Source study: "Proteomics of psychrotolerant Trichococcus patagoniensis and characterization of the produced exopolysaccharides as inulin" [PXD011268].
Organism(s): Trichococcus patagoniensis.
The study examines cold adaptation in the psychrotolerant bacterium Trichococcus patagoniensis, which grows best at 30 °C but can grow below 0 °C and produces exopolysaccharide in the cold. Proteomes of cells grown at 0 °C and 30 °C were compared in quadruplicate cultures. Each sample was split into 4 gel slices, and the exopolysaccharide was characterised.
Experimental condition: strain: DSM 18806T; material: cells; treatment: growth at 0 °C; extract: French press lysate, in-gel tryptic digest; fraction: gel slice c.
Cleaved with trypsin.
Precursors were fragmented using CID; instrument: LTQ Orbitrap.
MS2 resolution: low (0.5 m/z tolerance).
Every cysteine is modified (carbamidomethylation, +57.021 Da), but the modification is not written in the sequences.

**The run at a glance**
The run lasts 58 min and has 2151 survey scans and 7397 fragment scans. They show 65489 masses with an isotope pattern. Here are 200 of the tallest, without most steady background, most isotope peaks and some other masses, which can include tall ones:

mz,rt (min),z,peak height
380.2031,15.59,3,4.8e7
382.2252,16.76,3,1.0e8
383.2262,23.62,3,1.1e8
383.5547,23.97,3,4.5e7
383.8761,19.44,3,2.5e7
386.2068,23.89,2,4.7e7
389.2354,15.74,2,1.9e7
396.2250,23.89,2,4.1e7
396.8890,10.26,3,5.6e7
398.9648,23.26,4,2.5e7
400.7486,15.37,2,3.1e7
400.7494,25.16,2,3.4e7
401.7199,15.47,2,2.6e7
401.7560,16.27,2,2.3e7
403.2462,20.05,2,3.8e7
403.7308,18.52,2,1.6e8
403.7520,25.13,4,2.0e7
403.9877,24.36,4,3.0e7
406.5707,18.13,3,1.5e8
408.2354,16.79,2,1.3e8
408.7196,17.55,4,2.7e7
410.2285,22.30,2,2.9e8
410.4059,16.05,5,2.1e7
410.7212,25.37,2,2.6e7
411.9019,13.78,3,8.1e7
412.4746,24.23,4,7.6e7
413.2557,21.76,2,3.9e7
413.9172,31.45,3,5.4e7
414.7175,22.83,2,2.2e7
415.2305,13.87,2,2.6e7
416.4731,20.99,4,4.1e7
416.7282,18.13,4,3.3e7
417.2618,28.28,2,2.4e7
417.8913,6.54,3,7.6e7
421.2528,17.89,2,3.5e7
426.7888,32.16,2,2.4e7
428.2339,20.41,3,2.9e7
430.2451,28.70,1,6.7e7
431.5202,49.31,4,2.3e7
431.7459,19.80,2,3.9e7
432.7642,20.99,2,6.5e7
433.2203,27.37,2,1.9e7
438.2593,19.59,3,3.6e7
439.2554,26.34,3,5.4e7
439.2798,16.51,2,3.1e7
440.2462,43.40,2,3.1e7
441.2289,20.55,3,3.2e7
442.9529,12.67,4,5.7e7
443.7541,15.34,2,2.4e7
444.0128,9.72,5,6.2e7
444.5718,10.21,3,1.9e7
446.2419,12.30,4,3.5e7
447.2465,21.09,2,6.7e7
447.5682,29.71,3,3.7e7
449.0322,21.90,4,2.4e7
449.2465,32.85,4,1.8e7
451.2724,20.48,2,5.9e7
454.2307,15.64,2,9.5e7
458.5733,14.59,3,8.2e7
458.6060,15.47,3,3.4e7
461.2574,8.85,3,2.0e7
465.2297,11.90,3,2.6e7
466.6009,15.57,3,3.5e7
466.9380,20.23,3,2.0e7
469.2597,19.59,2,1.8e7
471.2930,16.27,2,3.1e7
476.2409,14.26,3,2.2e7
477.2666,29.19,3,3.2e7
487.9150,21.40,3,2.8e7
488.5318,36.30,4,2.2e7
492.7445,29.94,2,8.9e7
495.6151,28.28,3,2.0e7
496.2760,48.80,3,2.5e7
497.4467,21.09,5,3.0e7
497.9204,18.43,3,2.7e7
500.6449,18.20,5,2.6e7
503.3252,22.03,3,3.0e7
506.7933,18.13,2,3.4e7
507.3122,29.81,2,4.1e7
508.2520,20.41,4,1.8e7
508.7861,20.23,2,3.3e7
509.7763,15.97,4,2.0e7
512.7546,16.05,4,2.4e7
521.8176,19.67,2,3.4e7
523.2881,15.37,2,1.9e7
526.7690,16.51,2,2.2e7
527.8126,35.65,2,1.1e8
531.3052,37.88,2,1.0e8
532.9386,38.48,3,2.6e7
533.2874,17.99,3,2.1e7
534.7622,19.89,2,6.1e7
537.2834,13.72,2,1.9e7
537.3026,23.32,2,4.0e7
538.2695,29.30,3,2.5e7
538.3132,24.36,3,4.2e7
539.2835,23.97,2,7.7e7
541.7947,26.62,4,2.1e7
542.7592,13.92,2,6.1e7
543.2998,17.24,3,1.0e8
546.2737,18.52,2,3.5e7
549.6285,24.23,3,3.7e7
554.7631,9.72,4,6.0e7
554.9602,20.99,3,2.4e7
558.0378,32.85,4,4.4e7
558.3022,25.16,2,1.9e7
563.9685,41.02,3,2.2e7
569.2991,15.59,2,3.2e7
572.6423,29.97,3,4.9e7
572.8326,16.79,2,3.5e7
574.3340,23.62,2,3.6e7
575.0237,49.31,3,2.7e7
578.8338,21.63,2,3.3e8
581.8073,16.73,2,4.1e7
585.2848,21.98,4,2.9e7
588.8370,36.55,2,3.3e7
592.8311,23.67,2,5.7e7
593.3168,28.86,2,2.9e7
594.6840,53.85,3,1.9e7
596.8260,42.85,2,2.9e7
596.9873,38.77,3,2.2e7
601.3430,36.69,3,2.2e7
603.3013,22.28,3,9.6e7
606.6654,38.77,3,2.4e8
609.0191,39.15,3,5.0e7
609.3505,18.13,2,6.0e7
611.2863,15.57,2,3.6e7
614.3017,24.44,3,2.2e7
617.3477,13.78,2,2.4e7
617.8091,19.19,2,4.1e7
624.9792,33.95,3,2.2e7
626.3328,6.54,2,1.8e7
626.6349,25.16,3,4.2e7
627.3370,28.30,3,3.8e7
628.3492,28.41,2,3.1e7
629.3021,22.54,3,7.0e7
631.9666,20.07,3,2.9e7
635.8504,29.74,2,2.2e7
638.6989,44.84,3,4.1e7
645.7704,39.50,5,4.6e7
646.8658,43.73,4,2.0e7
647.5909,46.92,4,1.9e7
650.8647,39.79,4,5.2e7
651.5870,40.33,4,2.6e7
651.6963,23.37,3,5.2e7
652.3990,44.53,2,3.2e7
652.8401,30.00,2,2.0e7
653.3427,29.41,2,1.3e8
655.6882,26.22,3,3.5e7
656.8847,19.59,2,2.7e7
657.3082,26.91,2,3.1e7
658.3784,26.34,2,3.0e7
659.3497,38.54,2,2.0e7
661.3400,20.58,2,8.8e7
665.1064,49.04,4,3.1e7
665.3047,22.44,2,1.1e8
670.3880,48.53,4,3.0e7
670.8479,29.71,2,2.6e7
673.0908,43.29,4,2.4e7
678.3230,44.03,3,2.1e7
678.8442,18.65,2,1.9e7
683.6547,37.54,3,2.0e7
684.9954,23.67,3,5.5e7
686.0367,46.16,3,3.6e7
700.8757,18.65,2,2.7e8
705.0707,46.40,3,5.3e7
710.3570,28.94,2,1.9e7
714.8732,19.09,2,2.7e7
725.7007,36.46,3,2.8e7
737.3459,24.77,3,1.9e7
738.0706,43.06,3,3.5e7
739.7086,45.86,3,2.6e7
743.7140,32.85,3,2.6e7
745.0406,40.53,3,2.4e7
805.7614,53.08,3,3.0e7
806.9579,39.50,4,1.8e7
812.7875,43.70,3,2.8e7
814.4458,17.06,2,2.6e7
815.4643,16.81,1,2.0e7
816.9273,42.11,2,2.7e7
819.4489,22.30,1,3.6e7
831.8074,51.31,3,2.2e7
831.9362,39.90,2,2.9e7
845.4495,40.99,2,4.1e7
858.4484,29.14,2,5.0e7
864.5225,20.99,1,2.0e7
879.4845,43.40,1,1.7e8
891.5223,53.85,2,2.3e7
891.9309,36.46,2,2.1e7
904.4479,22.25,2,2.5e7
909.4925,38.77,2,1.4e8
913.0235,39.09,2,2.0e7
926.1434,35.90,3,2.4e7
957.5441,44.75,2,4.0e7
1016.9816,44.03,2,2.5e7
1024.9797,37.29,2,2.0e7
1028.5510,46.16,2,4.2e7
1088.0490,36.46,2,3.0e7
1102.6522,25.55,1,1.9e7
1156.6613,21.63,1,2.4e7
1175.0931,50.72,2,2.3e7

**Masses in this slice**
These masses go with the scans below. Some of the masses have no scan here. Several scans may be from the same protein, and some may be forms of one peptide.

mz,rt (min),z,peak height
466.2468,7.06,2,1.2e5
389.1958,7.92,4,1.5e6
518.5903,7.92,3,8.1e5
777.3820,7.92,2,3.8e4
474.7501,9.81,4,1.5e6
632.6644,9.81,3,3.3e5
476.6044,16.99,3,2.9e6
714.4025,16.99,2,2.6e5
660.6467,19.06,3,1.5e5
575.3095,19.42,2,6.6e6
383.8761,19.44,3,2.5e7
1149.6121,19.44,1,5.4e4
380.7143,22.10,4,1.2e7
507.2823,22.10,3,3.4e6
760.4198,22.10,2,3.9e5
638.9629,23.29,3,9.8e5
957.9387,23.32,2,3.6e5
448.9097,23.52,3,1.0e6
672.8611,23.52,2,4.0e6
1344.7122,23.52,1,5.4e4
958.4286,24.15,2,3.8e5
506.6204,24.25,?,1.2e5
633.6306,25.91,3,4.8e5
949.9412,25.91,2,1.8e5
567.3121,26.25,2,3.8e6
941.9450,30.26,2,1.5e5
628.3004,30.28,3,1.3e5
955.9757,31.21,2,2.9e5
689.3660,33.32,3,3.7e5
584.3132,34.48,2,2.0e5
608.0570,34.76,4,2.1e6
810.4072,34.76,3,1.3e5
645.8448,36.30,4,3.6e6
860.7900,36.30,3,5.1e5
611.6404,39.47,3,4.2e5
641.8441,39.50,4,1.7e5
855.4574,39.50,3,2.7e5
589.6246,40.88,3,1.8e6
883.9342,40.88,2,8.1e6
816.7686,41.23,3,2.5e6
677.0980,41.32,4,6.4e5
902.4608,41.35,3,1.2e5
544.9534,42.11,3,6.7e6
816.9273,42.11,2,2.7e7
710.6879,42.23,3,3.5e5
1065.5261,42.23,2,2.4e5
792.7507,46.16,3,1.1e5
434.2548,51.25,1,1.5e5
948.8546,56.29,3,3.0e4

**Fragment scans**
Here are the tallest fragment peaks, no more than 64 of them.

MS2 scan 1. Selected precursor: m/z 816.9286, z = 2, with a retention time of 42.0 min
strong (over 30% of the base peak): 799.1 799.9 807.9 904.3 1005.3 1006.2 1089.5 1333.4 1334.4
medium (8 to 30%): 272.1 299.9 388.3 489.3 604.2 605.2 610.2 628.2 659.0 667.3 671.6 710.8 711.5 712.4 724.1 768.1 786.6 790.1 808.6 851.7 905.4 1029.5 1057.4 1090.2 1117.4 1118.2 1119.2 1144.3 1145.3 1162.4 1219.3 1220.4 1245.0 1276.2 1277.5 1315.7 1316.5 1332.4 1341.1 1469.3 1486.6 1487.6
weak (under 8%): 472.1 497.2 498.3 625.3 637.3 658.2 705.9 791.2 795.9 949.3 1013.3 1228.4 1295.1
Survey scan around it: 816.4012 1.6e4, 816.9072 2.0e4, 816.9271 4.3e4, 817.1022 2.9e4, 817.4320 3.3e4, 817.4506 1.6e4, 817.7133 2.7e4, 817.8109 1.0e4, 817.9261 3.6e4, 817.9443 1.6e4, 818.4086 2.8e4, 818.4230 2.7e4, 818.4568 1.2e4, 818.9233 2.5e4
Candidates, best first: {"WLGGTLTNWDTIQK": "99%"}
Protein: Small ribosomal subunit protein uS2 (rpsB, A0A2T5IKB4)
Interpreted peaks: [(272.1, "a2"), (299.9, "b2"), (472.1, "y4-NH3"), (489.3, "y4"), (497.2, "b5-H2O"), (604.2, "y5"), (610.2, "y10++ or b6-H2O"), (628.2, "b6"), (658.2, "y12-H2O++"), (667.3, "y12++"), (790.1, "y6"), (791.2, "y6 iso1"), (807.9, "precursor-H2O++"), (904.3, "y7"), (905.4, "y7 iso1"), (1005.3, "y8"), (1006.2, "y8 iso1"), (1029.5, "b9"), (1118.2, "y9"), (1119.2, "y9 iso1"), (1144.3, "b10"), (1145.3, "b10 iso1"), (1219.3, "y10"), (1220.4, "y10 iso1"), (1228.4, "b11-NH3"), (1276.2, "y11"), (1333.4, "y12"), (1334.4, "y12 iso1"), (1469.3, "b13-NH3"), (1486.6, "b13"), (1487.6, "b13 iso1")]

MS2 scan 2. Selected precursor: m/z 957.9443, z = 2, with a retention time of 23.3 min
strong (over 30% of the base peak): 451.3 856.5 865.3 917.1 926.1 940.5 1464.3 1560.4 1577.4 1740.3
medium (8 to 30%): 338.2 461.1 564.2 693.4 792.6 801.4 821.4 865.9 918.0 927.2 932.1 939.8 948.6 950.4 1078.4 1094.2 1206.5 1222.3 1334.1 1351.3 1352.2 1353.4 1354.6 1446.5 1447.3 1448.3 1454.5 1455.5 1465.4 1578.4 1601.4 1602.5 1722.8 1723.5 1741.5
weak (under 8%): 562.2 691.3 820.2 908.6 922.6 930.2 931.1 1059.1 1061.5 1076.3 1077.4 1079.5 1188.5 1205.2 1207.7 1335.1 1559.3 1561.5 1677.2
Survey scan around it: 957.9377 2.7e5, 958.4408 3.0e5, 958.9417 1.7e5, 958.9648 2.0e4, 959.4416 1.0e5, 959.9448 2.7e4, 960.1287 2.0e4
Candidates, best first: {"ANQM[+15.9949]TM[+15.9949]QQEQELLYR": "99%"}
Protein: Aspartokinase (C8U37_105124, A0A2T5IN30)
Interpreted peaks: [(338.2, "y2"), (451.3, "y3"), (461.1, "b4"), (562.2, "b5"), (564.2, "y4"), (691.3, "b6-H2O"), (693.4, "y5"), (801.4, "y12++"), (820.2, "b7-NH3"), (821.4, "y6"), (856.5, "y13-H2O++"), (865.3, "y13++"), (922.6, "y14++"), (948.6, "precursor-H2O++"), (950.4, "y7"), (1061.5, "y8-NH3"), (1076.3, "b9-H2O"), (1078.4, "y8"), (1079.5, "y8 iso1"), (1094.2, "b9"), (1188.5, "y9-H2O"), (1205.2, "b10-NH3"), (1206.5, "y9"), (1207.7, "y9 iso1"), (1222.3, "b10"), (1351.3, "b11"), (1352.2, "b11 iso1"), (1353.4, "y10"), (1446.5, "b12-H2O"), (1447.3, "b12-NH3"), (1448.3, "b12-NH3 iso1"), (1454.5, "y11"), (1455.5, "y11 iso1"), (1464.3, "b12"), (1465.4, "b12 iso1"), (1560.4, "b13-NH3"), (1561.5, "b13-NH3 iso1"), (1577.4, "b13"), (1578.4, "b13 iso1"), (1601.4, "y12"), (1602.5, "y12 iso1"), (1723.5, "b14-NH3"), (1740.3, "b14"), (1741.5, "b14 iso1")]

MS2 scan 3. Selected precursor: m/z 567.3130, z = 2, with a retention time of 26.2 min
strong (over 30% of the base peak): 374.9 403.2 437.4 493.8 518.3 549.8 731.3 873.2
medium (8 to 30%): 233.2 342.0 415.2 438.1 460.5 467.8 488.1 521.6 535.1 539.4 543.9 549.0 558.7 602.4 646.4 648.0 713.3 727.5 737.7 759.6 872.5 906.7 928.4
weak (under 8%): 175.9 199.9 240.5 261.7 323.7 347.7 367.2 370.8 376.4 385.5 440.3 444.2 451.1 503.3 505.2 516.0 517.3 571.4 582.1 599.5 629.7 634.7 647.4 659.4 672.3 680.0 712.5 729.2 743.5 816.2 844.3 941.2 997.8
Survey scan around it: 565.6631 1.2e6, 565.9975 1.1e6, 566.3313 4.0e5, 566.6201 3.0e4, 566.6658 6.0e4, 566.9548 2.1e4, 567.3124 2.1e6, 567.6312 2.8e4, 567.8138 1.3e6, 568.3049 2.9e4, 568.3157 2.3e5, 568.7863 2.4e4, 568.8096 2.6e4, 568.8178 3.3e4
Candidates, best first: {"FLGGIKDMPR": "99%"}
Protein: Small ribosomal subunit protein uS2 (rpsB, A0A2T5IKB4)
Interpreted peaks: [(233.2, "a2"), (323.7, "y5++"), (374.9, "b4"), (403.2, "y3"), (437.4, "y8++"), (488.1, "b5"), (493.8, "y9++"), (518.3, "y4"), (646.4, "y5"), (647.4, "y5 iso1"), (713.3, "b7-H2O"), (731.3, "b7"), (759.6, "y6"), (844.3, "b8-H2O"), (873.2, "y8")]

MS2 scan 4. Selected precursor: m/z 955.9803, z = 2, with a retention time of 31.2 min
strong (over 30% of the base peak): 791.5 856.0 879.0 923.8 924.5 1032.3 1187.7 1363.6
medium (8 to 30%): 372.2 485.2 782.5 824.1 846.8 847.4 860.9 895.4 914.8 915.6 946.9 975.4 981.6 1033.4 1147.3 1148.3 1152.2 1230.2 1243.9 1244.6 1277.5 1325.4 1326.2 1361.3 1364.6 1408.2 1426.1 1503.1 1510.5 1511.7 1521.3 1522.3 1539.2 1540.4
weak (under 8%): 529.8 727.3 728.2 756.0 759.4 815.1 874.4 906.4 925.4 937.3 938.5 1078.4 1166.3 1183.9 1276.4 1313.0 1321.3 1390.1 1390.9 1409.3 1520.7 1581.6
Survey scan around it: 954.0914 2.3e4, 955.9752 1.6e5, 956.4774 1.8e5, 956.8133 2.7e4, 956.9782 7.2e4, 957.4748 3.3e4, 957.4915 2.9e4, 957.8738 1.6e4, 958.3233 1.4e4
Candidates, best first: {"SIEAM[+15.9949]SEDGTFELLPKK": "99%"}
Protein: Small ribosomal subunit protein uS2 (rpsB, A0A2T5IKB4)
Interpreted peaks: [(372.2, "y3"), (485.2, "y4"), (529.8, "b5-H2O"), (727.3, "y6"), (791.5, "y14++"), (846.8, "y15-H2O++"), (856.0, "y15++"), (874.4, "y7"), (879.0, "b8"), (946.9, "precursor-H2O++"), (975.4, "y8"), (1032.3, "y9"), (1033.4, "y9 iso1"), (1147.3, "y10"), (1148.3, "y10 iso1"), (1166.3, "b11-H2O"), (1276.4, "y11"), (1363.6, "y12"), (1364.6, "y12 iso1"), (1426.1, "b13"), (1510.5, "y13"), (1511.7, "y13 iso1"), (1521.3, "b14-H2O"), (1522.3, "b14-H2O iso1"), (1539.2, "b14"), (1540.4, "b14 iso1"), (1581.6, "y14")]

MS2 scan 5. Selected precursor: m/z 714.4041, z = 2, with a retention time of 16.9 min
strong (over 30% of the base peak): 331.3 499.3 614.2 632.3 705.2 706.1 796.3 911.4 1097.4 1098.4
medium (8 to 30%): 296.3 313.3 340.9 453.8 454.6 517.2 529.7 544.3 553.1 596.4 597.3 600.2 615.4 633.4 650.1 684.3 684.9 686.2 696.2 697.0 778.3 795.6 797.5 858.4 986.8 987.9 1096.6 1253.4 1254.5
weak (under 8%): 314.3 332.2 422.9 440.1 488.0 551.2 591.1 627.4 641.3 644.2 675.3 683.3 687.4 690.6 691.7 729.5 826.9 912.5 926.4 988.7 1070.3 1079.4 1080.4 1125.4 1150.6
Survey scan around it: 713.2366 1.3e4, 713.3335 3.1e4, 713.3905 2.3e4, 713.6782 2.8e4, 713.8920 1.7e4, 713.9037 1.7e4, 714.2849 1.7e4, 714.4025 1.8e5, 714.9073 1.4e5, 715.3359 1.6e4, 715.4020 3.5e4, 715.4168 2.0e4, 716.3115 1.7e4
Candidates, best first: {"VLQIVKDDADRR": "99%"}
Protein: Aspartokinase (C8U37_105124, A0A2T5IN30)
Interpreted peaks: [(331.3, "y2"), (340.9, "b3"), (517.2, "y4"), (544.3, "y9++"), (553.1, "b5"), (614.2, "y5-H2O"), (632.3, "y5"), (633.4, "y5 iso1"), (705.2, "precursor-H2O++"), (778.3, "b7-H2O"), (796.3, "b7"), (797.5, "b7 iso1"), (911.4, "b8"), (912.5, "b8 iso1"), (1070.3, "y9-NH3"), (1079.4, "b10-H2O"), (1097.4, "b10"), (1098.4, "b10 iso1"), (1253.4, "b11")]

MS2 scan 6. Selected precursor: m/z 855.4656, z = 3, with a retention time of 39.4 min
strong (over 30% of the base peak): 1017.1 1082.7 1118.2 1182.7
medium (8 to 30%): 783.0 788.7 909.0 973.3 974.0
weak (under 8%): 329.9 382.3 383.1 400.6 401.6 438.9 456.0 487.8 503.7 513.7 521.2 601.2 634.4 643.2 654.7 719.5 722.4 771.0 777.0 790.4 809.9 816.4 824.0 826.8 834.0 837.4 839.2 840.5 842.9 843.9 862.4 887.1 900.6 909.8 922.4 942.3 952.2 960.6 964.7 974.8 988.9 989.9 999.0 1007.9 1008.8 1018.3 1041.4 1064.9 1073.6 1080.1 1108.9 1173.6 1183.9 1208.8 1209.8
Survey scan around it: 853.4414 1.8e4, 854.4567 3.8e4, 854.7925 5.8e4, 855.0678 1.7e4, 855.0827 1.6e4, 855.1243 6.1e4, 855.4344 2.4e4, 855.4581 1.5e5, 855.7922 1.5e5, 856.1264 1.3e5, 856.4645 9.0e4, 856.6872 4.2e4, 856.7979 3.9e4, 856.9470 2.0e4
Candidates, best first: {"SIEAMSEDGTFELLPKKEVSILK": "90%"}
Protein: Small ribosomal subunit protein uS2 (rpsB, A0A2T5IKB4)
Interpreted peaks: [(383.1, "b4-H2O"), (634.4, "y11++"), (783.0, "y21-H2O+++"), (788.7, "y21+++"), (909.0, "y16++"), (973.3, "y17++"), (1017.1, "y18++"), (1082.7, "y19++"), (1118.2, "y20++"), (1182.7, "y21++")]

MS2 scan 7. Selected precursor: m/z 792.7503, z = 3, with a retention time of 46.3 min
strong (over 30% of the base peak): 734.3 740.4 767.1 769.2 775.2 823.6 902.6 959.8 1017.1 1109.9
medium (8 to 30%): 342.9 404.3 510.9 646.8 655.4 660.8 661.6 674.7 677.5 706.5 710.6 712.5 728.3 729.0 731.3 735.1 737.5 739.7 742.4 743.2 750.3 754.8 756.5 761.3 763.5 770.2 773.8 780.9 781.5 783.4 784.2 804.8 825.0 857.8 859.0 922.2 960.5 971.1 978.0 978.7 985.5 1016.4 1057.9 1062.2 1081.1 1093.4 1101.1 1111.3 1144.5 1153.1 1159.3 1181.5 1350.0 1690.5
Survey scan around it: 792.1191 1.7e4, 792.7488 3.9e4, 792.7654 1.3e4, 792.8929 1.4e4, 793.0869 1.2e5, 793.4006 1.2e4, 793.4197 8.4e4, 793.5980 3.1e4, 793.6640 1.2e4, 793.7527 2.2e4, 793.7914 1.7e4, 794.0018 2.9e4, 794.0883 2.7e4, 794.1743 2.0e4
Candidates, best first: {"ASGENNSAILVAAFFNKEGIPAR": "99%"}
Protein: Aspartokinase (C8U37_105124, A0A2T5IN30)
Interpreted peaks: [(660.8, "y12++"), (710.6, "y13++"), (731.3, "b8"), (740.4, "y21+++"), (767.1, "y14++"), (769.2, "y22+++"), (823.6, "y15++"), (859.0, "y16++ or b17-H2O++"), (902.6, "y17++"), (959.8, "y18++"), (1017.1, "y19++"), (1081.1, "y20++"), (1109.9, "y21++"), (1153.1, "y22++")]

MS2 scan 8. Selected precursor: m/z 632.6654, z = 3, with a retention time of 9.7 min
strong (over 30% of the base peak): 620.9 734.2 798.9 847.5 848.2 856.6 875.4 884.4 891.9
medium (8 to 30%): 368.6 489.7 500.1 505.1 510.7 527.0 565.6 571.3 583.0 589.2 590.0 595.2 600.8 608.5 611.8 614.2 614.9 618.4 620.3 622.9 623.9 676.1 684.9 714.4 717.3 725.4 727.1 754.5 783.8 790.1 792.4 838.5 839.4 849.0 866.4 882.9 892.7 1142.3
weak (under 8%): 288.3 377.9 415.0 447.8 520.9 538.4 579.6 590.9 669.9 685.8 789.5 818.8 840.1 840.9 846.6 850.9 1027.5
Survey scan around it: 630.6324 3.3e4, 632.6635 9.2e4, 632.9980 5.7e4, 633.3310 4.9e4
Candidates, best first: {"LADEVQNKEDHQKTLK": "99%"}
Protein: Aspartokinase (C8U37_105124, A0A2T5IN30)
Interpreted peaks: [(377.9, "y6++"), (500.1, "y8++"), (595.2, "y15+++"), (620.9, "y10++"), (684.9, "y11++"), (734.2, "y12++"), (754.5, "y6"), (798.9, "y13++"), (818.8, "b14++"), (847.5, "y14-H2O++"), (856.6, "y14++"), (866.4, "b15-H2O++"), (875.4, "b15++"), (891.9, "y15++"), (1027.5, "b9")]

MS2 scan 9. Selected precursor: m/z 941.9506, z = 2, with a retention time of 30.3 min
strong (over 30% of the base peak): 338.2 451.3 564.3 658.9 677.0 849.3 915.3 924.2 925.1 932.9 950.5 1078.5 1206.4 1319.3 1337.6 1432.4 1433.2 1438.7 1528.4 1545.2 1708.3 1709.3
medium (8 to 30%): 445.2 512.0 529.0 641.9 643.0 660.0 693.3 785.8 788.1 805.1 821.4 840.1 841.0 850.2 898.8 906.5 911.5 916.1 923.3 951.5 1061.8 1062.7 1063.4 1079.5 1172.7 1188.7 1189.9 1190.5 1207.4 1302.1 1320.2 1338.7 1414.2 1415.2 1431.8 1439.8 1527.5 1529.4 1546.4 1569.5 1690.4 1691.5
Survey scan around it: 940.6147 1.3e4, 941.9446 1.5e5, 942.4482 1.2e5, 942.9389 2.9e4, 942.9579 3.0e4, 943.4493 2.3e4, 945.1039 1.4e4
Relative to scan 2, this peptide measures about 31.99 Da lighter. The peaks in common include that scan's y2, y3, y4, y5, y6, y7, y8 and y9. Shifted by that mass, divided by the ion's charge: scan 2's b10 to 1190.5, b11 to 1319.3, b12 to 1432.4, y12 to 1569.5, y13++ to 849.3.
Candidates, best first: {"ANQMTMQQEQELLYR": "99%"}
Protein: Aspartokinase (C8U37_105124, A0A2T5IN30)
Interpreted peaks: [(338.2, "y2"), (445.2, "b4"), (451.3, "y3"), (529.0, "b5-NH3"), (564.3, "y4"), (677.0, "b6"), (693.3, "y5"), (788.1, "b7-NH3"), (805.1, "b7"), (821.4, "y6"), (849.3, "y13++"), (906.5, "y14++"), (915.3, "b8-H2O"), (932.9, "precursor-H2O++"), (950.5, "y7"), (951.5, "y7 iso1"), (1078.5, "y8"), (1079.5, "y8 iso1"), (1190.5, "b10"), (1206.4, "y9"), (1207.4, "y9 iso1"), (1319.3, "b11"), (1320.2, "b11 iso1"), (1337.6, "y10"), (1338.7, "y10 iso1"), (1432.4, "b12"), (1433.2, "b12 iso1"), (1438.7, "y11"), (1439.8, "y11 iso1"), (1527.5, "b13-H2O"), (1569.5, "y12")]

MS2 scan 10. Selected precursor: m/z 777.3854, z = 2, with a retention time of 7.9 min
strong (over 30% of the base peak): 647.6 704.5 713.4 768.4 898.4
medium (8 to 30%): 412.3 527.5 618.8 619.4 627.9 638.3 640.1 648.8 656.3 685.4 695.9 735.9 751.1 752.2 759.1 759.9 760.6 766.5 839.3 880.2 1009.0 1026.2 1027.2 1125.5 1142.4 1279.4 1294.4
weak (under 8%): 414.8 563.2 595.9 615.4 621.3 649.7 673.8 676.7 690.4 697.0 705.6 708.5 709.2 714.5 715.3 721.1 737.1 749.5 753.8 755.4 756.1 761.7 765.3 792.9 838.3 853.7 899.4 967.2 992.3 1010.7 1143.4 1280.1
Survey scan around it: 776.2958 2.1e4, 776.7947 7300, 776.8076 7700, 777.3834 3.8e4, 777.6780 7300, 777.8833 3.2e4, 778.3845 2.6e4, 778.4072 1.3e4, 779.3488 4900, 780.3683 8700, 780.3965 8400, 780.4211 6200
Relative to scan 8, the neutral mass is about 342.22 Da lighter. Shifted by that mass, divided by the ion's charge: that scan's b15++ to 704.5 (b12++ here), y6 to 412.3 (y3 here), y13++ to 627.9 (y10++ here), y14++ to 685.4 (y11++ here), y15++ to 721.1 (y12++ here).
Candidates, best first: {"LADEVQNKEDHQK": "99%"}
Protein: Aspartokinase (C8U37_105124, A0A2T5IN30)
Interpreted peaks: [(412.3, "y3"), (527.5, "y4"), (627.9, "y10++"), (638.3, "b6-H2O or y5-H2O"), (656.3, "y5 or b6"), (685.4, "y11++"), (704.5, "b12++"), (721.1, "y12++"), (768.4, "precursor-H2O++"), (898.4, "y7"), (899.4, "y7 iso1"), (1125.5, "y9 or b10-NH3"), (1142.4, "b10"), (1143.4, "b10 iso1"), (1279.4, "b11")]

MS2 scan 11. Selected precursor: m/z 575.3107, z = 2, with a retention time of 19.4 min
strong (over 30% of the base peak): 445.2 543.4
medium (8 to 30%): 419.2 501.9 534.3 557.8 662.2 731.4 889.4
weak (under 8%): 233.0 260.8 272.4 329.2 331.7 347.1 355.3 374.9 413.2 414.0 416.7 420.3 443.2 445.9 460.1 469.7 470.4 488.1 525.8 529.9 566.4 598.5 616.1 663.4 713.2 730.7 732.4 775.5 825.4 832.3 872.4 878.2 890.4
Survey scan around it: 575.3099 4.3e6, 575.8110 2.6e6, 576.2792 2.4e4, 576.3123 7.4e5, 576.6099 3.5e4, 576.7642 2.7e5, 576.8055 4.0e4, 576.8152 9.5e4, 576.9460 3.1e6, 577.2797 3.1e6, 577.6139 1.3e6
Compared with scan 3, the neutral mass is about 16.00 Da heavier. Shared peaks include scan 3's b4, b5 and b7. Moved by the same mass: scan 3's y3 to 419.2, y4 to 534.3, y5 to 662.2, y6 to 775.5, y8 to 889.4.
Candidates, best first: {"FLGGIKDM[+15.9949]PR": "99%"}
Protein: Small ribosomal subunit protein uS2 (rpsB, A0A2T5IKB4)
Interpreted peaks: [(233.0, "a2"), (374.9, "b4"), (416.7, "y7++"), (419.2, "y3"), (420.3, "y3 iso1"), (445.2, "y8++"), (460.1, "a5"), (488.1, "b5"), (501.9, "y9++"), (534.3, "y4"), (566.4, "precursor-H2O++"), (598.5, "b6-H2O"), (662.2, "y5"), (663.4, "y5 iso1"), (713.2, "b7-H2O"), (731.4, "b7"), (732.4, "b7 iso1"), (775.5, "y6"), (832.3, "y7"), (889.4, "y8"), (890.4, "y8 iso1")]

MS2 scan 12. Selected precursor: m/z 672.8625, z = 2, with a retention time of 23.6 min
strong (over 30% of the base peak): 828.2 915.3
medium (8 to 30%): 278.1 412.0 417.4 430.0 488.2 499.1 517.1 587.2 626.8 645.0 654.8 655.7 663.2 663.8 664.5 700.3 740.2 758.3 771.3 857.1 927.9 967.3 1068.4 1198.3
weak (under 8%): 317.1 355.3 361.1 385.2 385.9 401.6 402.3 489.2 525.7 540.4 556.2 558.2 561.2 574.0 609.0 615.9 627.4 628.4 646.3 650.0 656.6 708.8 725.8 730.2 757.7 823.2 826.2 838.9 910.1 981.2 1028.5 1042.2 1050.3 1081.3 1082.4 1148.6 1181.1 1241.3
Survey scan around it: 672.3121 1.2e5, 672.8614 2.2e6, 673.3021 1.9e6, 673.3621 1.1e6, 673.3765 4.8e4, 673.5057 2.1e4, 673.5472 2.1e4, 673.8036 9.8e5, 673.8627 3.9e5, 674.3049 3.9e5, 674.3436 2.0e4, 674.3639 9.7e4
Candidates, best first: {"GGSDISGAIVANGVK": "99%"}
Protein: Aspartokinase (C8U37_105124, A0A2T5IN30)
Interpreted peaks: [(317.1, "b4"), (412.0, "b5-H2O"), (417.4, "y4"), (430.0, "b5"), (488.2, "y5"), (499.1, "b6-H2O"), (517.1, "b6"), (556.2, "b7-H2O"), (574.0, "b7"), (587.2, "y6"), (615.9, "y13++"), (645.0, "b8"), (663.8, "precursor-H2O++"), (700.3, "y7"), (730.2, "a9"), (740.2, "b9-H2O"), (758.3, "b9"), (771.3, "y8"), (828.2, "y9"), (857.1, "b10"), (915.3, "y10"), (1028.5, "y11"), (1042.2, "b12"), (1081.3, "b13-H2O"), (1082.4, "b13-NH3"), (1198.3, "b14")]

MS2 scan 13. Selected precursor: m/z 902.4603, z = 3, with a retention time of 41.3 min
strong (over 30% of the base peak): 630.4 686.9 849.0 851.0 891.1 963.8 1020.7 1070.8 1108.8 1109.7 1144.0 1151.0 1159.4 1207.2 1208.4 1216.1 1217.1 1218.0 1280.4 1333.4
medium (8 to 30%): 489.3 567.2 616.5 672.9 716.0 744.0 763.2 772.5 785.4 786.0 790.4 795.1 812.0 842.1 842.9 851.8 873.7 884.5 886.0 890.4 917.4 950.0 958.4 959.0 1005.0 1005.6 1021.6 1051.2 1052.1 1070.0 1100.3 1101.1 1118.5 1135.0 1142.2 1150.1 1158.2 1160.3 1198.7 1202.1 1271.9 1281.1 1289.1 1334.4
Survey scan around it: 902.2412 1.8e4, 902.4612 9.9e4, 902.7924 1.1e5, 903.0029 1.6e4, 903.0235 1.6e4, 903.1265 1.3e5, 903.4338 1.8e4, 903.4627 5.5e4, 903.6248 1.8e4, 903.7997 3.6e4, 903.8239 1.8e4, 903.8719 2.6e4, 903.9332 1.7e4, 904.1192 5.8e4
Relative to scan 1, the neutral mass is about 1072.52 Da heavier. The peaks in common include that scan's y4, y6, y8, y9 and y12.
Candidates, best first: {"SGQFFVNHRWLGGTLTNWDTIQK": "99%"}
Protein: Small ribosomal subunit protein uS2 (rpsB, A0A2T5IKB4)
Interpreted peaks: [(489.3, "y4"), (567.2, "b5"), (630.4, "b10++"), (686.9, "b11++"), (744.0, "b13++"), (790.4, "y6"), (812.0, "y20+++"), (842.1, "b15-H2O++"), (851.0, "b15++"), (873.7, "y22+++"), (917.4, "b8"), (958.4, "b17++"), (963.8, "y16++"), (1005.6, "y8"), (1020.7, "y17++"), (1070.0, "y18++"), (1108.8, "b19++"), (1118.5, "y9"), (1144.0, "y19++"), (1159.4, "b20++"), (1207.2, "b21-H2O++"), (1216.1, "b21++"), (1217.1, "y20++"), (1280.4, "b22++"), (1333.4, "y12"), (1334.4, "y12 iso1")]

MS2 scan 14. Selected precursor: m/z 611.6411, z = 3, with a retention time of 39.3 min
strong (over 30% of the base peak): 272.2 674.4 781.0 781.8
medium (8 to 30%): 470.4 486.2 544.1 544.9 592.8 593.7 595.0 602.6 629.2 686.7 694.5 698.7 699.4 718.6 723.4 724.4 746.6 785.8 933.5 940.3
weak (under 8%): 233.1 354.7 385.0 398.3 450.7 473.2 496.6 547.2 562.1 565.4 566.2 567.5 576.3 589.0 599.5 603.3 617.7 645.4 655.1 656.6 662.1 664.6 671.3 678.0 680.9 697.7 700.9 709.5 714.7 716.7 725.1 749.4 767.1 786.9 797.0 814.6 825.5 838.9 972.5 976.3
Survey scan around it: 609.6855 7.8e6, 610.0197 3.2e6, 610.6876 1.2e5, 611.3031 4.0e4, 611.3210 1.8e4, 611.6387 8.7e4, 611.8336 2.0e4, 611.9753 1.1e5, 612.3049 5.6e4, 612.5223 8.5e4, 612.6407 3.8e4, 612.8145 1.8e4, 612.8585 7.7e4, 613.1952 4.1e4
Candidates, best first: {"DM[+15.9949]PRIPDVM[+15.9949]FIVDPR": "99%"}
Protein: Small ribosomal subunit protein uS2 (rpsB, A0A2T5IKB4)
Interpreted peaks: [(272.2, "y2"), (486.2, "y4"), (544.1, "b9++"), (593.7, "y10-H2O++"), (602.6, "y10++"), (617.7, "b10++"), (629.2, "b5"), (674.4, "b11++"), (746.6, "y6"), (781.0, "b13++"), (785.8, "y13++"), (940.3, "b8")]

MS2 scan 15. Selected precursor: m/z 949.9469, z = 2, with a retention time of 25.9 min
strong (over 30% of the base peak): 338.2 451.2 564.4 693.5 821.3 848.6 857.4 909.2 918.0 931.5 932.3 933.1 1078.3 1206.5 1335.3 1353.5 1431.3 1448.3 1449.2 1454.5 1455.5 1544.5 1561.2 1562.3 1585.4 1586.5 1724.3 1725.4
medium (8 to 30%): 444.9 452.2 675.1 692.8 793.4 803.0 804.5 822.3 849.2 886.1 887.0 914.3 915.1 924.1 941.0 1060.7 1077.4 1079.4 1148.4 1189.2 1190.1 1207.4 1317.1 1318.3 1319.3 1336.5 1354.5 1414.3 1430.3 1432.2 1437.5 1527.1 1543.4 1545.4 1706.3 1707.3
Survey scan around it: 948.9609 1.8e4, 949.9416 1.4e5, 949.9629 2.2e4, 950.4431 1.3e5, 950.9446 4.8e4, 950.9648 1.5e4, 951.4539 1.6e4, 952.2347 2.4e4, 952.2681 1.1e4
Compared with scan 2, this peptide measures about 15.99 Da lighter. Shared peaks include scan 2's y2, y3, y4, y5, y9, y10 and y11. Shifted by that mass, divided by the ion's charge: that scan's b4 to 444.9, b11 to 1335.3, b12 to 1448.3, y12 to 1585.4, y12++ to 793.4.
Candidates, best first: {"ANQMTM[+15.9949]QQEQELLYR": "99%"}
Protein: Aspartokinase (C8U37_105124, A0A2T5IN30)
Interpreted peaks: [(338.2, "y2"), (444.9, "b4"), (451.2, "y3"), (452.2, "y3 iso1"), (564.4, "y4"), (675.1, "b6-H2O"), (693.5, "y5"), (793.4, "y12++"), (821.3, "y6 or b7"), (857.4, "y13++"), (914.3, "y14++"), (941.0, "precursor-H2O++"), (1078.3, "y8 or b9"), (1189.2, "b10-NH3"), (1190.1, "b10-NH3 iso1"), (1206.5, "y9"), (1207.4, "y9 iso1"), (1318.3, "b11-NH3"), (1319.3, "b11-NH3 iso1"), (1335.3, "b11"), (1336.5, "b11 iso1"), (1353.5, "y10"), (1354.5, "y10 iso1"), (1437.5, "y11-NH3"), (1448.3, "b12"), (1449.2, "b12 iso1"), (1454.5, "y11"), (1455.5, "y11 iso1"), (1585.4, "y12"), (1586.5, "y12 iso1")]

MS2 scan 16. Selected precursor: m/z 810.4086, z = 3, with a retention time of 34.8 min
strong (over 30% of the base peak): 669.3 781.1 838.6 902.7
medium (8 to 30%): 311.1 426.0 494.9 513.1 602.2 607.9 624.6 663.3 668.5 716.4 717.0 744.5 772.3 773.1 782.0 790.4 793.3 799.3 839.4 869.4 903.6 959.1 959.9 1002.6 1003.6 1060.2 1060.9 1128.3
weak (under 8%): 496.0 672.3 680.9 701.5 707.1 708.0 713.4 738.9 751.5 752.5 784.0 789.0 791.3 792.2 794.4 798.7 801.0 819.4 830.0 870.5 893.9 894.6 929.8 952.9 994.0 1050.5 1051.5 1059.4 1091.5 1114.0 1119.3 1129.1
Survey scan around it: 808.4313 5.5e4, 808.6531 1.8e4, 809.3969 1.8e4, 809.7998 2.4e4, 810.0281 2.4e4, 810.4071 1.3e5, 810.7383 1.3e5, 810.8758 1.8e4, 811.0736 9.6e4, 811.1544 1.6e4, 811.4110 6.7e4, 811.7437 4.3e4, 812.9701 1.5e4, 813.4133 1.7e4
Candidates, best first: {"[-17.0265]-QAQDSIKDEAIRSGQFFVNHR": "99%"}
Protein: Small ribosomal subunit protein uS2 (rpsB, A0A2T5IKB4)
Interpreted peaks: [(311.1, "b3"), (513.1, "b5"), (602.2, "y15+++"), (624.6, "y10++"), (672.3, "y5"), (680.9, "y11++"), (713.4, "b13++"), (716.4, "y12++"), (781.1, "y13++"), (819.4, "y6"), (838.6, "y14++"), (869.4, "b8"), (870.5, "b8 iso1"), (902.7, "y15++"), (952.9, "b17++"), (959.1, "y16++"), (1002.6, "y17++ or b18++"), (1060.2, "y18++"), (1091.5, "y9"), (1128.3, "b20++")]

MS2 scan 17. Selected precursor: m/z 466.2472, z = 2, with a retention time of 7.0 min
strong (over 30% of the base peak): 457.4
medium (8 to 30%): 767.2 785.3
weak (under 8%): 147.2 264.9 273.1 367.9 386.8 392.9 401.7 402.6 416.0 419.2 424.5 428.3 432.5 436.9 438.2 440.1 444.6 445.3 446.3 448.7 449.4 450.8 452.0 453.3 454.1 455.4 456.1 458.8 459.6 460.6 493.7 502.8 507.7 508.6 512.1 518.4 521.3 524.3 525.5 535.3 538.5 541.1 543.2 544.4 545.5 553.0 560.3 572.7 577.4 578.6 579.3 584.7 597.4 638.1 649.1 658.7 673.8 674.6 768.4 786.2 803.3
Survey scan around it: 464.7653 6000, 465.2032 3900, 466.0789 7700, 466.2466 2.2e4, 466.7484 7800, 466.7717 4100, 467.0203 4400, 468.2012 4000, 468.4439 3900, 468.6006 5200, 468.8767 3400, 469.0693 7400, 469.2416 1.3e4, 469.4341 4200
Candidates, best first: {"EQERLEK": "65%", "anything else": "35%"}
Protein: Small ribosomal subunit protein uS2 (rpsB, A0A2T5IKB4), if the peptide is right
Interpreted peaks: [(457.4, "precursor-H2O++"), (543.2, "b4"), (545.5, "y4"), (674.6, "y5"), (767.2, "b6-H2O"), (785.3, "b6"), (786.2, "b6 iso1")]

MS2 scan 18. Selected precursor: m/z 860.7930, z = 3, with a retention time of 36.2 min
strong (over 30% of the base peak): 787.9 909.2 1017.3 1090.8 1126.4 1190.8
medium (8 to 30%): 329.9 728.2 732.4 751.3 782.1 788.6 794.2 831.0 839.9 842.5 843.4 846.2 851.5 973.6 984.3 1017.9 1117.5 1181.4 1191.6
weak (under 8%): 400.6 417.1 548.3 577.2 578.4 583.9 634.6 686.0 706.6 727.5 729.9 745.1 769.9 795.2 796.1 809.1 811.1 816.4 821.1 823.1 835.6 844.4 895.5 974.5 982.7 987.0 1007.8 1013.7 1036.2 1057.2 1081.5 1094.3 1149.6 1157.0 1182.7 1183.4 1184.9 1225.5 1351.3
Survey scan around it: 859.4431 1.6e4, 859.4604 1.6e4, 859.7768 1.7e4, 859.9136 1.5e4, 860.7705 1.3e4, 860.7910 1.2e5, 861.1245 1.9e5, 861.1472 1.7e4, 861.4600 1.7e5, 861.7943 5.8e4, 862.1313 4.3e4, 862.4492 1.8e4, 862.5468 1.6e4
Against scan 6, this peptide measures about 15.98 Da heavier. Recurring here: that scan's y11++, y16++, y17++ and y18++. Moved by the same mass, divided by the ion's charge: scan 6's y19++ to 1090.8, y20++ to 1126.4, y21++ to 1190.8, y21+++ to 794.2.
Candidates, best first: {"SIEAM[+15.9949]SEDGTFELLPKKEVSILK": "99%"}
Protein: Small ribosomal subunit protein uS2 (rpsB, A0A2T5IKB4)
Interpreted peaks: [(548.3, "b5"), (583.9, "b11-H2O++"), (634.6, "y11++"), (751.3, "y20+++"), (794.2, "y21+++"), (823.1, "y14++"), (842.5, "y15-H2O++"), (851.5, "y15++"), (909.2, "y16++"), (973.6, "y17++"), (1017.3, "y18++"), (1090.8, "y19++"), (1117.5, "y20-NH3++ or y20-H2O++"), (1126.4, "y20++"), (1190.8, "y21++")]

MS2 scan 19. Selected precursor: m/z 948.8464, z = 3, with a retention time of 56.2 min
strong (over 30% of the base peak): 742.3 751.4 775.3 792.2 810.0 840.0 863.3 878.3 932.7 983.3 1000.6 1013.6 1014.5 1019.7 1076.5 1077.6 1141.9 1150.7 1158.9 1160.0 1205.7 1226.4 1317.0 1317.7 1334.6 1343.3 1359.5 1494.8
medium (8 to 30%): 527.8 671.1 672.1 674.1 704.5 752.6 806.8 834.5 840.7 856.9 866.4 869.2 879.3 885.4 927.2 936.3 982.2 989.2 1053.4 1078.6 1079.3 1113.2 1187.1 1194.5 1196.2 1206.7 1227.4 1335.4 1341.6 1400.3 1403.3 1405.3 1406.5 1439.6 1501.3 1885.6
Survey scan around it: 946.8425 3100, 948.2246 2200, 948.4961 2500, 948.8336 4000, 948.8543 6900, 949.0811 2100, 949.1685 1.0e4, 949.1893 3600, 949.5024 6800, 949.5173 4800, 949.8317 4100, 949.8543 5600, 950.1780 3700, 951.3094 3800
Candidates, best first: {"LVDEAYKYMLNVAEEGGVALFVGTKK": "90%"}
Protein: Small ribosomal subunit protein uS2 (rpsB, A0A2T5IKB4)
Interpreted peaks: [(671.1, "b11++"), (792.2, "y7"), (810.0, "y16++"), (840.0, "y23+++"), (863.3, "y8"), (866.4, "y17++"), (878.3, "y24+++"), (885.4, "b15++"), (982.2, "b8"), (1013.6, "y19++"), (1019.7, "y10"), (1076.5, "y11"), (1077.6, "y20++"), (1113.2, "b9"), (1158.9, "y21++"), (1194.5, "y22++"), (1205.7, "y12"), (1226.4, "b10"), (1227.4, "b10 iso1"), (1317.0, "y24++"), (1334.6, "y13"), (1439.6, "b12")]

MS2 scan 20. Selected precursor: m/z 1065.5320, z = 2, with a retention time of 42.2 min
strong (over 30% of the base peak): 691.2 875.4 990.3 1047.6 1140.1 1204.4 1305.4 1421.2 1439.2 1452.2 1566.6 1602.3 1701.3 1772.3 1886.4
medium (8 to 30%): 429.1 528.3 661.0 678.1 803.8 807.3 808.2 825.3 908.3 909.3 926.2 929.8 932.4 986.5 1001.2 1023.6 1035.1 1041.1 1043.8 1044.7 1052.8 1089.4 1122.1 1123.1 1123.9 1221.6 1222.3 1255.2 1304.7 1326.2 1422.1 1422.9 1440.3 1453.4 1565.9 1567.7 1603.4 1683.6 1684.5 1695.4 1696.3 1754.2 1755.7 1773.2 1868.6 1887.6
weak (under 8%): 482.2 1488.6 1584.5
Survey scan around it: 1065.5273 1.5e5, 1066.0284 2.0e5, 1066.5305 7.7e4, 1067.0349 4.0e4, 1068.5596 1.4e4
Candidates, best first: {"ASLYENFTDVDAIYVANPK": "99%"}
Protein: Aspartokinase (C8U37_105124, A0A2T5IN30)
Interpreted peaks: [(429.1, "y4"), (661.0, "b6-NH3"), (678.1, "b6"), (691.2, "y6"), (808.2, "b7-NH3"), (825.3, "b7"), (875.4, "y8"), (908.3, "b8-H2O"), (909.3, "b8-NH3"), (926.2, "b8"), (929.8, "y16++"), (986.5, "y17++"), (990.3, "y9"), (1041.1, "b9"), (1089.4, "y10"), (1122.1, "b10-H2O"), (1140.1, "b10"), (1204.4, "y11"), (1255.2, "b11"), (1305.4, "y12"), (1326.2, "b12"), (1439.2, "b13"), (1440.3, "b13 iso1"), (1566.6, "y14"), (1567.7, "y14 iso1"), (1584.5, "b14-H2O"), (1602.3, "b14"), (1603.4, "b14 iso1"), (1683.6, "b15-H2O"), (1695.4, "y15"), (1696.3, "y15 iso1"), (1868.6, "b17-H2O"), (1886.4, "b17")]

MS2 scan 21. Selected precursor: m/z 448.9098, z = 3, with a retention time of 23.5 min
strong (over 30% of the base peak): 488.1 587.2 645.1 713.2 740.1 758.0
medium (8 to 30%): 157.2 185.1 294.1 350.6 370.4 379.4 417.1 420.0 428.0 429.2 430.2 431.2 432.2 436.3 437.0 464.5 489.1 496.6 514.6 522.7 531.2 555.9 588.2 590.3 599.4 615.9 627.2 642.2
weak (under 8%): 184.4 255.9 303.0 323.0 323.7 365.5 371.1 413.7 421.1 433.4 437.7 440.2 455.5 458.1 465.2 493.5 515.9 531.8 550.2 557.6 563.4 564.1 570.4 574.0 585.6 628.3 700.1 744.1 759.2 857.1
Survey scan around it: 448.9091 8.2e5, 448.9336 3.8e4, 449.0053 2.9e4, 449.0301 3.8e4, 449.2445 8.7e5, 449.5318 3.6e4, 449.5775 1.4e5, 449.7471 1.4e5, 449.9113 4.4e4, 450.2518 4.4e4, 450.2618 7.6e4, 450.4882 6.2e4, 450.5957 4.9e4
The same neutral mass as scan 12, in a different charge state and at about the same time. Recurring here: scan 12's b7, b8, y4, y5, y6 and y13++.
Candidates, best first: {"GGSDISGAIVANGVK": "99%"}
Protein: Aspartokinase (C8U37_105124, A0A2T5IN30)
Interpreted peaks: [(294.1, "y6++"), (303.0, "y3"), (323.0, "b8++"), (350.6, "y7++"), (379.4, "b9++"), (417.1, "y4"), (429.2, "b10++"), (455.5, "b11-H2O++"), (458.1, "y10++"), (464.5, "b11++"), (488.1, "y5"), (489.1, "y5 iso1"), (514.6, "y11++"), (550.2, "b13++"), (574.0, "b7"), (587.2, "y6"), (588.2, "y6 iso1"), (615.9, "y13++"), (627.2, "b8-H2O"), (628.3, "b8-H2O iso1"), (645.1, "b8")]

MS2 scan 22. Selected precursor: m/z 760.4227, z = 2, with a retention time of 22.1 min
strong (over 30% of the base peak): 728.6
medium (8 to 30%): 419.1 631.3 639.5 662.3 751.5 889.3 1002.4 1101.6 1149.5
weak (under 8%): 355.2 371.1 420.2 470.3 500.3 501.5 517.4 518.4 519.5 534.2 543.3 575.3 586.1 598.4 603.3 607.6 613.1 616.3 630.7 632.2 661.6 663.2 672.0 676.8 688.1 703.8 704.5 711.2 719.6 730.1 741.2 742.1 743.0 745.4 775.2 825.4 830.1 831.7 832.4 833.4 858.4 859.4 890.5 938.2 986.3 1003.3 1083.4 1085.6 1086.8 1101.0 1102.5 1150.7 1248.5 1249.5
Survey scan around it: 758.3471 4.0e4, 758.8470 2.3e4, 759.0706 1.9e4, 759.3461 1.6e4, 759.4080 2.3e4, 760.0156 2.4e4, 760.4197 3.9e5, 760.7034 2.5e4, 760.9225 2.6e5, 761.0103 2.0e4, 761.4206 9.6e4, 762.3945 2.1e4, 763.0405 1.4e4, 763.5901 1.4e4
Compared with scan 11, the neutral mass is about 370.22 Da heavier. The peaks in common include scan 11's y3, y4, y5, y7 and y8. Shifted by that mass: scan 11's b5 to 858.4 (b8 here), b7 to 1101.6 (b10 here).
Candidates, best first: {"LEKFLGGIKDM[+15.9949]PR": "99%"}
Protein: Small ribosomal subunit protein uS2 (rpsB, A0A2T5IKB4)
Interpreted peaks: [(419.1, "y3"), (420.2, "y3 iso1"), (500.3, "b4-H2O"), (518.4, "b4"), (519.5, "b4 iso1"), (534.2, "y4"), (575.3, "y10++"), (603.3, "a5"), (631.3, "b5"), (632.2, "b5 iso1"), (639.5, "y11++"), (662.3, "y5"), (663.2, "y5 iso1"), (751.5, "precursor-H2O++"), (832.4, "y7"), (833.4, "y7 iso1"), (858.4, "b8"), (859.4, "b8 iso1"), (889.3, "y8"), (890.5, "y8 iso1"), (1002.4, "y9"), (1003.3, "y9 iso1"), (1083.4, "b10-H2O"), (1101.6, "b10"), (1102.5, "b10 iso1"), (1149.5, "y10"), (1150.7, "y10 iso1"), (1248.5, "b11"), (1249.5, "b11 iso1")]

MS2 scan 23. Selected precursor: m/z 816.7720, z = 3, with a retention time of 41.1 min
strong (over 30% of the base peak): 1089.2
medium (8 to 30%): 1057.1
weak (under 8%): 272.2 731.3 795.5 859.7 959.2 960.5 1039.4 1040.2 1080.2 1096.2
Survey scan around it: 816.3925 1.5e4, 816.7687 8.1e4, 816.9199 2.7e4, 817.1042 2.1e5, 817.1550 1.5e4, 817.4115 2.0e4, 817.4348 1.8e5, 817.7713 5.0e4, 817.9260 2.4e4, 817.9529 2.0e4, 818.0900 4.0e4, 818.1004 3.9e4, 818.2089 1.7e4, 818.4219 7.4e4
Candidates, best first: {"FLGGIKDM[+15.9949]PRIPDVM[+15.9949]FIVDPR": "60%", "anything else": "40%"}
Protein: Small ribosomal subunit protein uS2 (rpsB, A0A2T5IKB4), if the peptide is right
Interpreted peaks: [(272.2, "y2"), (1057.1, "y18-H2O++"), (1089.2, "b19++")]

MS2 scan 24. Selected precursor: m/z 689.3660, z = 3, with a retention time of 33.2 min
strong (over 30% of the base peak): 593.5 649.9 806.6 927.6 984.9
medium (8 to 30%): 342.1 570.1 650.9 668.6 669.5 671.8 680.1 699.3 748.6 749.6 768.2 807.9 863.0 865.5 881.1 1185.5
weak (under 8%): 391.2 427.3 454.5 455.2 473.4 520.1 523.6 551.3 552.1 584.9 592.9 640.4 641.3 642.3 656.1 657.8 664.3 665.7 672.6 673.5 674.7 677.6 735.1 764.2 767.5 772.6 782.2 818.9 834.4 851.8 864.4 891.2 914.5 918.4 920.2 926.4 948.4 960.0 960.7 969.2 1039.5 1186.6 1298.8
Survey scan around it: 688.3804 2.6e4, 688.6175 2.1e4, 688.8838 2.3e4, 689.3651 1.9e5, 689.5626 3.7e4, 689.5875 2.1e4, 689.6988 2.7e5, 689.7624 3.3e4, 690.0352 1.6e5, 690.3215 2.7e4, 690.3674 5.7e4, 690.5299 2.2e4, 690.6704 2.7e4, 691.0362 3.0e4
Candidates, best first: {"PDEIDVVIPSNDDAIRAVK": "99%"}
Protein: Small ribosomal subunit protein uS2 (rpsB, A0A2T5IKB4)
Interpreted peaks: [(342.1, "b3"), (473.4, "y4"), (552.1, "b5-H2O"), (570.1, "b5"), (593.5, "y11++"), (649.9, "y12++"), (699.3, "y13++"), (748.6, "y14++"), (768.2, "b7"), (806.6, "y15++"), (863.0, "y16++"), (927.6, "y17++"), (984.9, "y18++"), (1185.5, "y11"), (1186.6, "y11 iso1"), (1298.8, "y12")]

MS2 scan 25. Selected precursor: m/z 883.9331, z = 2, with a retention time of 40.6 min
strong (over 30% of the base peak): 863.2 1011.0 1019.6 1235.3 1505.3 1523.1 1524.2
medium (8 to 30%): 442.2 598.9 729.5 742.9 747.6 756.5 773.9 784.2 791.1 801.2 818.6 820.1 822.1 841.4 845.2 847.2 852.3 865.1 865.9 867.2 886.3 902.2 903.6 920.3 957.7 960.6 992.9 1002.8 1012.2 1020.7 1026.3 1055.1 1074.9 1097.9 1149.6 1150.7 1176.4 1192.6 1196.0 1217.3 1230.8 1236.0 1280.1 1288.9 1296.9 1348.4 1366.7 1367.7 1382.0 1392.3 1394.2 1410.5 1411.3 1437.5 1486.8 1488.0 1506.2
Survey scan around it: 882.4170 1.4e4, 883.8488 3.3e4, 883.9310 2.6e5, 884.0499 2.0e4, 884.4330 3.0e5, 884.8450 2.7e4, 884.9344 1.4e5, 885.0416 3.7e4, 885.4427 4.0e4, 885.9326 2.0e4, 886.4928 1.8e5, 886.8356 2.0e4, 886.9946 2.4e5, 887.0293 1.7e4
Candidates, best first: {"SIEAMSEDGTFELLPK": "99%"}
Protein: Small ribosomal subunit protein uS2 (rpsB, A0A2T5IKB4)
Interpreted peaks: [(845.2, "b8-H2O"), (847.2, "y7"), (863.2, "b8"), (902.2, "b9-H2O"), (920.3, "b9"), (1019.6, "y9"), (1020.7, "y9 iso1"), (1235.3, "y11"), (1366.7, "y12"), (1367.7, "y12 iso1"), (1410.5, "b13"), (1437.5, "y13")]

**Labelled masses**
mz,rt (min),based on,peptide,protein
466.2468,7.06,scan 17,EQERLEK (uncertain),"rpsB, if the peptide is right"
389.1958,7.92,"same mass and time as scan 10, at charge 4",LADEVQNKEDHQK,Aspartokinase (A0A2T5IN30)
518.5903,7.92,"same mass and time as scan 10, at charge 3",LADEVQNKEDHQK,Aspartokinase (A0A2T5IN30)
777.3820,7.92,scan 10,LADEVQNKEDHQK,Aspartokinase (A0A2T5IN30)
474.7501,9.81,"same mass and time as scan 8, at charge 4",LADEVQNKEDHQKTLK,Aspartokinase (A0A2T5IN30)
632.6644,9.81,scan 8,LADEVQNKEDHQKTLK,Aspartokinase (A0A2T5IN30)
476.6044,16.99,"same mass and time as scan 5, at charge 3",VLQIVKDDADRR,Aspartokinase (A0A2T5IN30)
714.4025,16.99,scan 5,VLQIVKDDADRR,Aspartokinase (A0A2T5IN30)
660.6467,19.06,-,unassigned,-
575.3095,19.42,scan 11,FLGGIKDM[+15.9949]PR,rpsB
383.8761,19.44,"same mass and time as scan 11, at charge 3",FLGGIKDM[+15.9949]PR,rpsB
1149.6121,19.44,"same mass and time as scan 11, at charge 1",FLGGIKDM[+15.9949]PR,rpsB
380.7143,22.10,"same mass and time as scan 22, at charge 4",LEKFLGGIKDM[+15.9949]PR,rpsB
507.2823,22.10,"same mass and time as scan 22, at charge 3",LEKFLGGIKDM[+15.9949]PR,rpsB
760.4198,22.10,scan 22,LEKFLGGIKDM[+15.9949]PR,rpsB
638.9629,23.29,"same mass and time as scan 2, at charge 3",ANQM[+15.9949]TM[+15.9949]QQEQELLYR,Aspartokinase (A0A2T5IN30)
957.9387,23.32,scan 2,ANQM[+15.9949]TM[+15.9949]QQEQELLYR,Aspartokinase (A0A2T5IN30)
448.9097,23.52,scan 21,GGSDISGAIVANGVK,Aspartokinase (A0A2T5IN30)
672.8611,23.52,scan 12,GGSDISGAIVANGVK,Aspartokinase (A0A2T5IN30)
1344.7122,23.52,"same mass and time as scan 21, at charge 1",GGSDISGAIVANGVK,Aspartokinase (A0A2T5IN30)
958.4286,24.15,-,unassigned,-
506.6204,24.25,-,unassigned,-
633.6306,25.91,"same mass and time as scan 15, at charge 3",ANQMTM[+15.9949]QQEQELLYR,Aspartokinase (A0A2T5IN30)
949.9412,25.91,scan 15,ANQMTM[+15.9949]QQEQELLYR,Aspartokinase (A0A2T5IN30)
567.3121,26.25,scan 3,FLGGIKDMPR,rpsB
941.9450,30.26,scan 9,ANQMTMQQEQELLYR,Aspartokinase (A0A2T5IN30)
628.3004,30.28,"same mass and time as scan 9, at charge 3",ANQMTMQQEQELLYR,Aspartokinase (A0A2T5IN30)
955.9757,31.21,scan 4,SIEAM[+15.9949]SEDGTFELLPKK,rpsB
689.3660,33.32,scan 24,PDEIDVVIPSNDDAIRAVK,rpsB
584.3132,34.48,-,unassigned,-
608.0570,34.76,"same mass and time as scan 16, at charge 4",[-17.0265]-QAQDSIKDEAIRSGQFFVNHR,rpsB
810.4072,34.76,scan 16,[-17.0265]-QAQDSIKDEAIRSGQFFVNHR,rpsB
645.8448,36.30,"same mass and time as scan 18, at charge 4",SIEAM[+15.9949]SEDGTFELLPKKEVSILK,rpsB
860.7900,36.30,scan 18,SIEAM[+15.9949]SEDGTFELLPKKEVSILK,rpsB
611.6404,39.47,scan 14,DM[+15.9949]PRIPDVM[+15.9949]FIVDPR,rpsB
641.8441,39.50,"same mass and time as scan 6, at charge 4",SIEAMSEDGTFELLPKKEVSILK,rpsB
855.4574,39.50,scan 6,SIEAMSEDGTFELLPKKEVSILK,rpsB
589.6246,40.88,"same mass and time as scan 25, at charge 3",SIEAMSEDGTFELLPK,rpsB
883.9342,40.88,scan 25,SIEAMSEDGTFELLPK,rpsB
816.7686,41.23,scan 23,FLGGIKDM[+15.9949]PRIPDVM[+15.9949]FIVDPR (uncertain),"rpsB, if the peptide is right"
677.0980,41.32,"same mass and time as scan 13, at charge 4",SGQFFVNHRWLGGTLTNWDTIQK,rpsB
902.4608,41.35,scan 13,SGQFFVNHRWLGGTLTNWDTIQK,rpsB
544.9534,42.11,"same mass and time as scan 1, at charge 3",WLGGTLTNWDTIQK,rpsB
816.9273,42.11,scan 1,WLGGTLTNWDTIQK,rpsB
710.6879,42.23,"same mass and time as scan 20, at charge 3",ASLYENFTDVDAIYVANPK,Aspartokinase (A0A2T5IN30)
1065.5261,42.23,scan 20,ASLYENFTDVDAIYVANPK,Aspartokinase (A0A2T5IN30)
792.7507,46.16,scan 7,ASGENNSAILVAAFFNKEGIPAR,Aspartokinase (A0A2T5IN30)
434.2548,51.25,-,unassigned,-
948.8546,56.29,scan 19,LVDEAYKYMLNVAEEGGVALFVGTKK,rpsB

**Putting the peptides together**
- Scans 1, 3, 4, 6, 11, 13, 14, 16, 18, 19, 22, 24 and 25: 11 peptides of Small ribosomal subunit protein uS2 (rpsB, A0A2T5IKB4). These scans cover residues 49-109, 116-138, 144-167 and 193-211 of its 261 residues. Scans 17 and 23 may belong here too.
- Scans 2, 5, 7, 8, 9, 10, 12, 15, 20 and 21: 7 peptides of Aspartokinase (C8U37_105124, A0A2T5IN30). These scans cover residues 20-31, 55-70, 117-139, 197-230 and 354-368 of its 453 residues.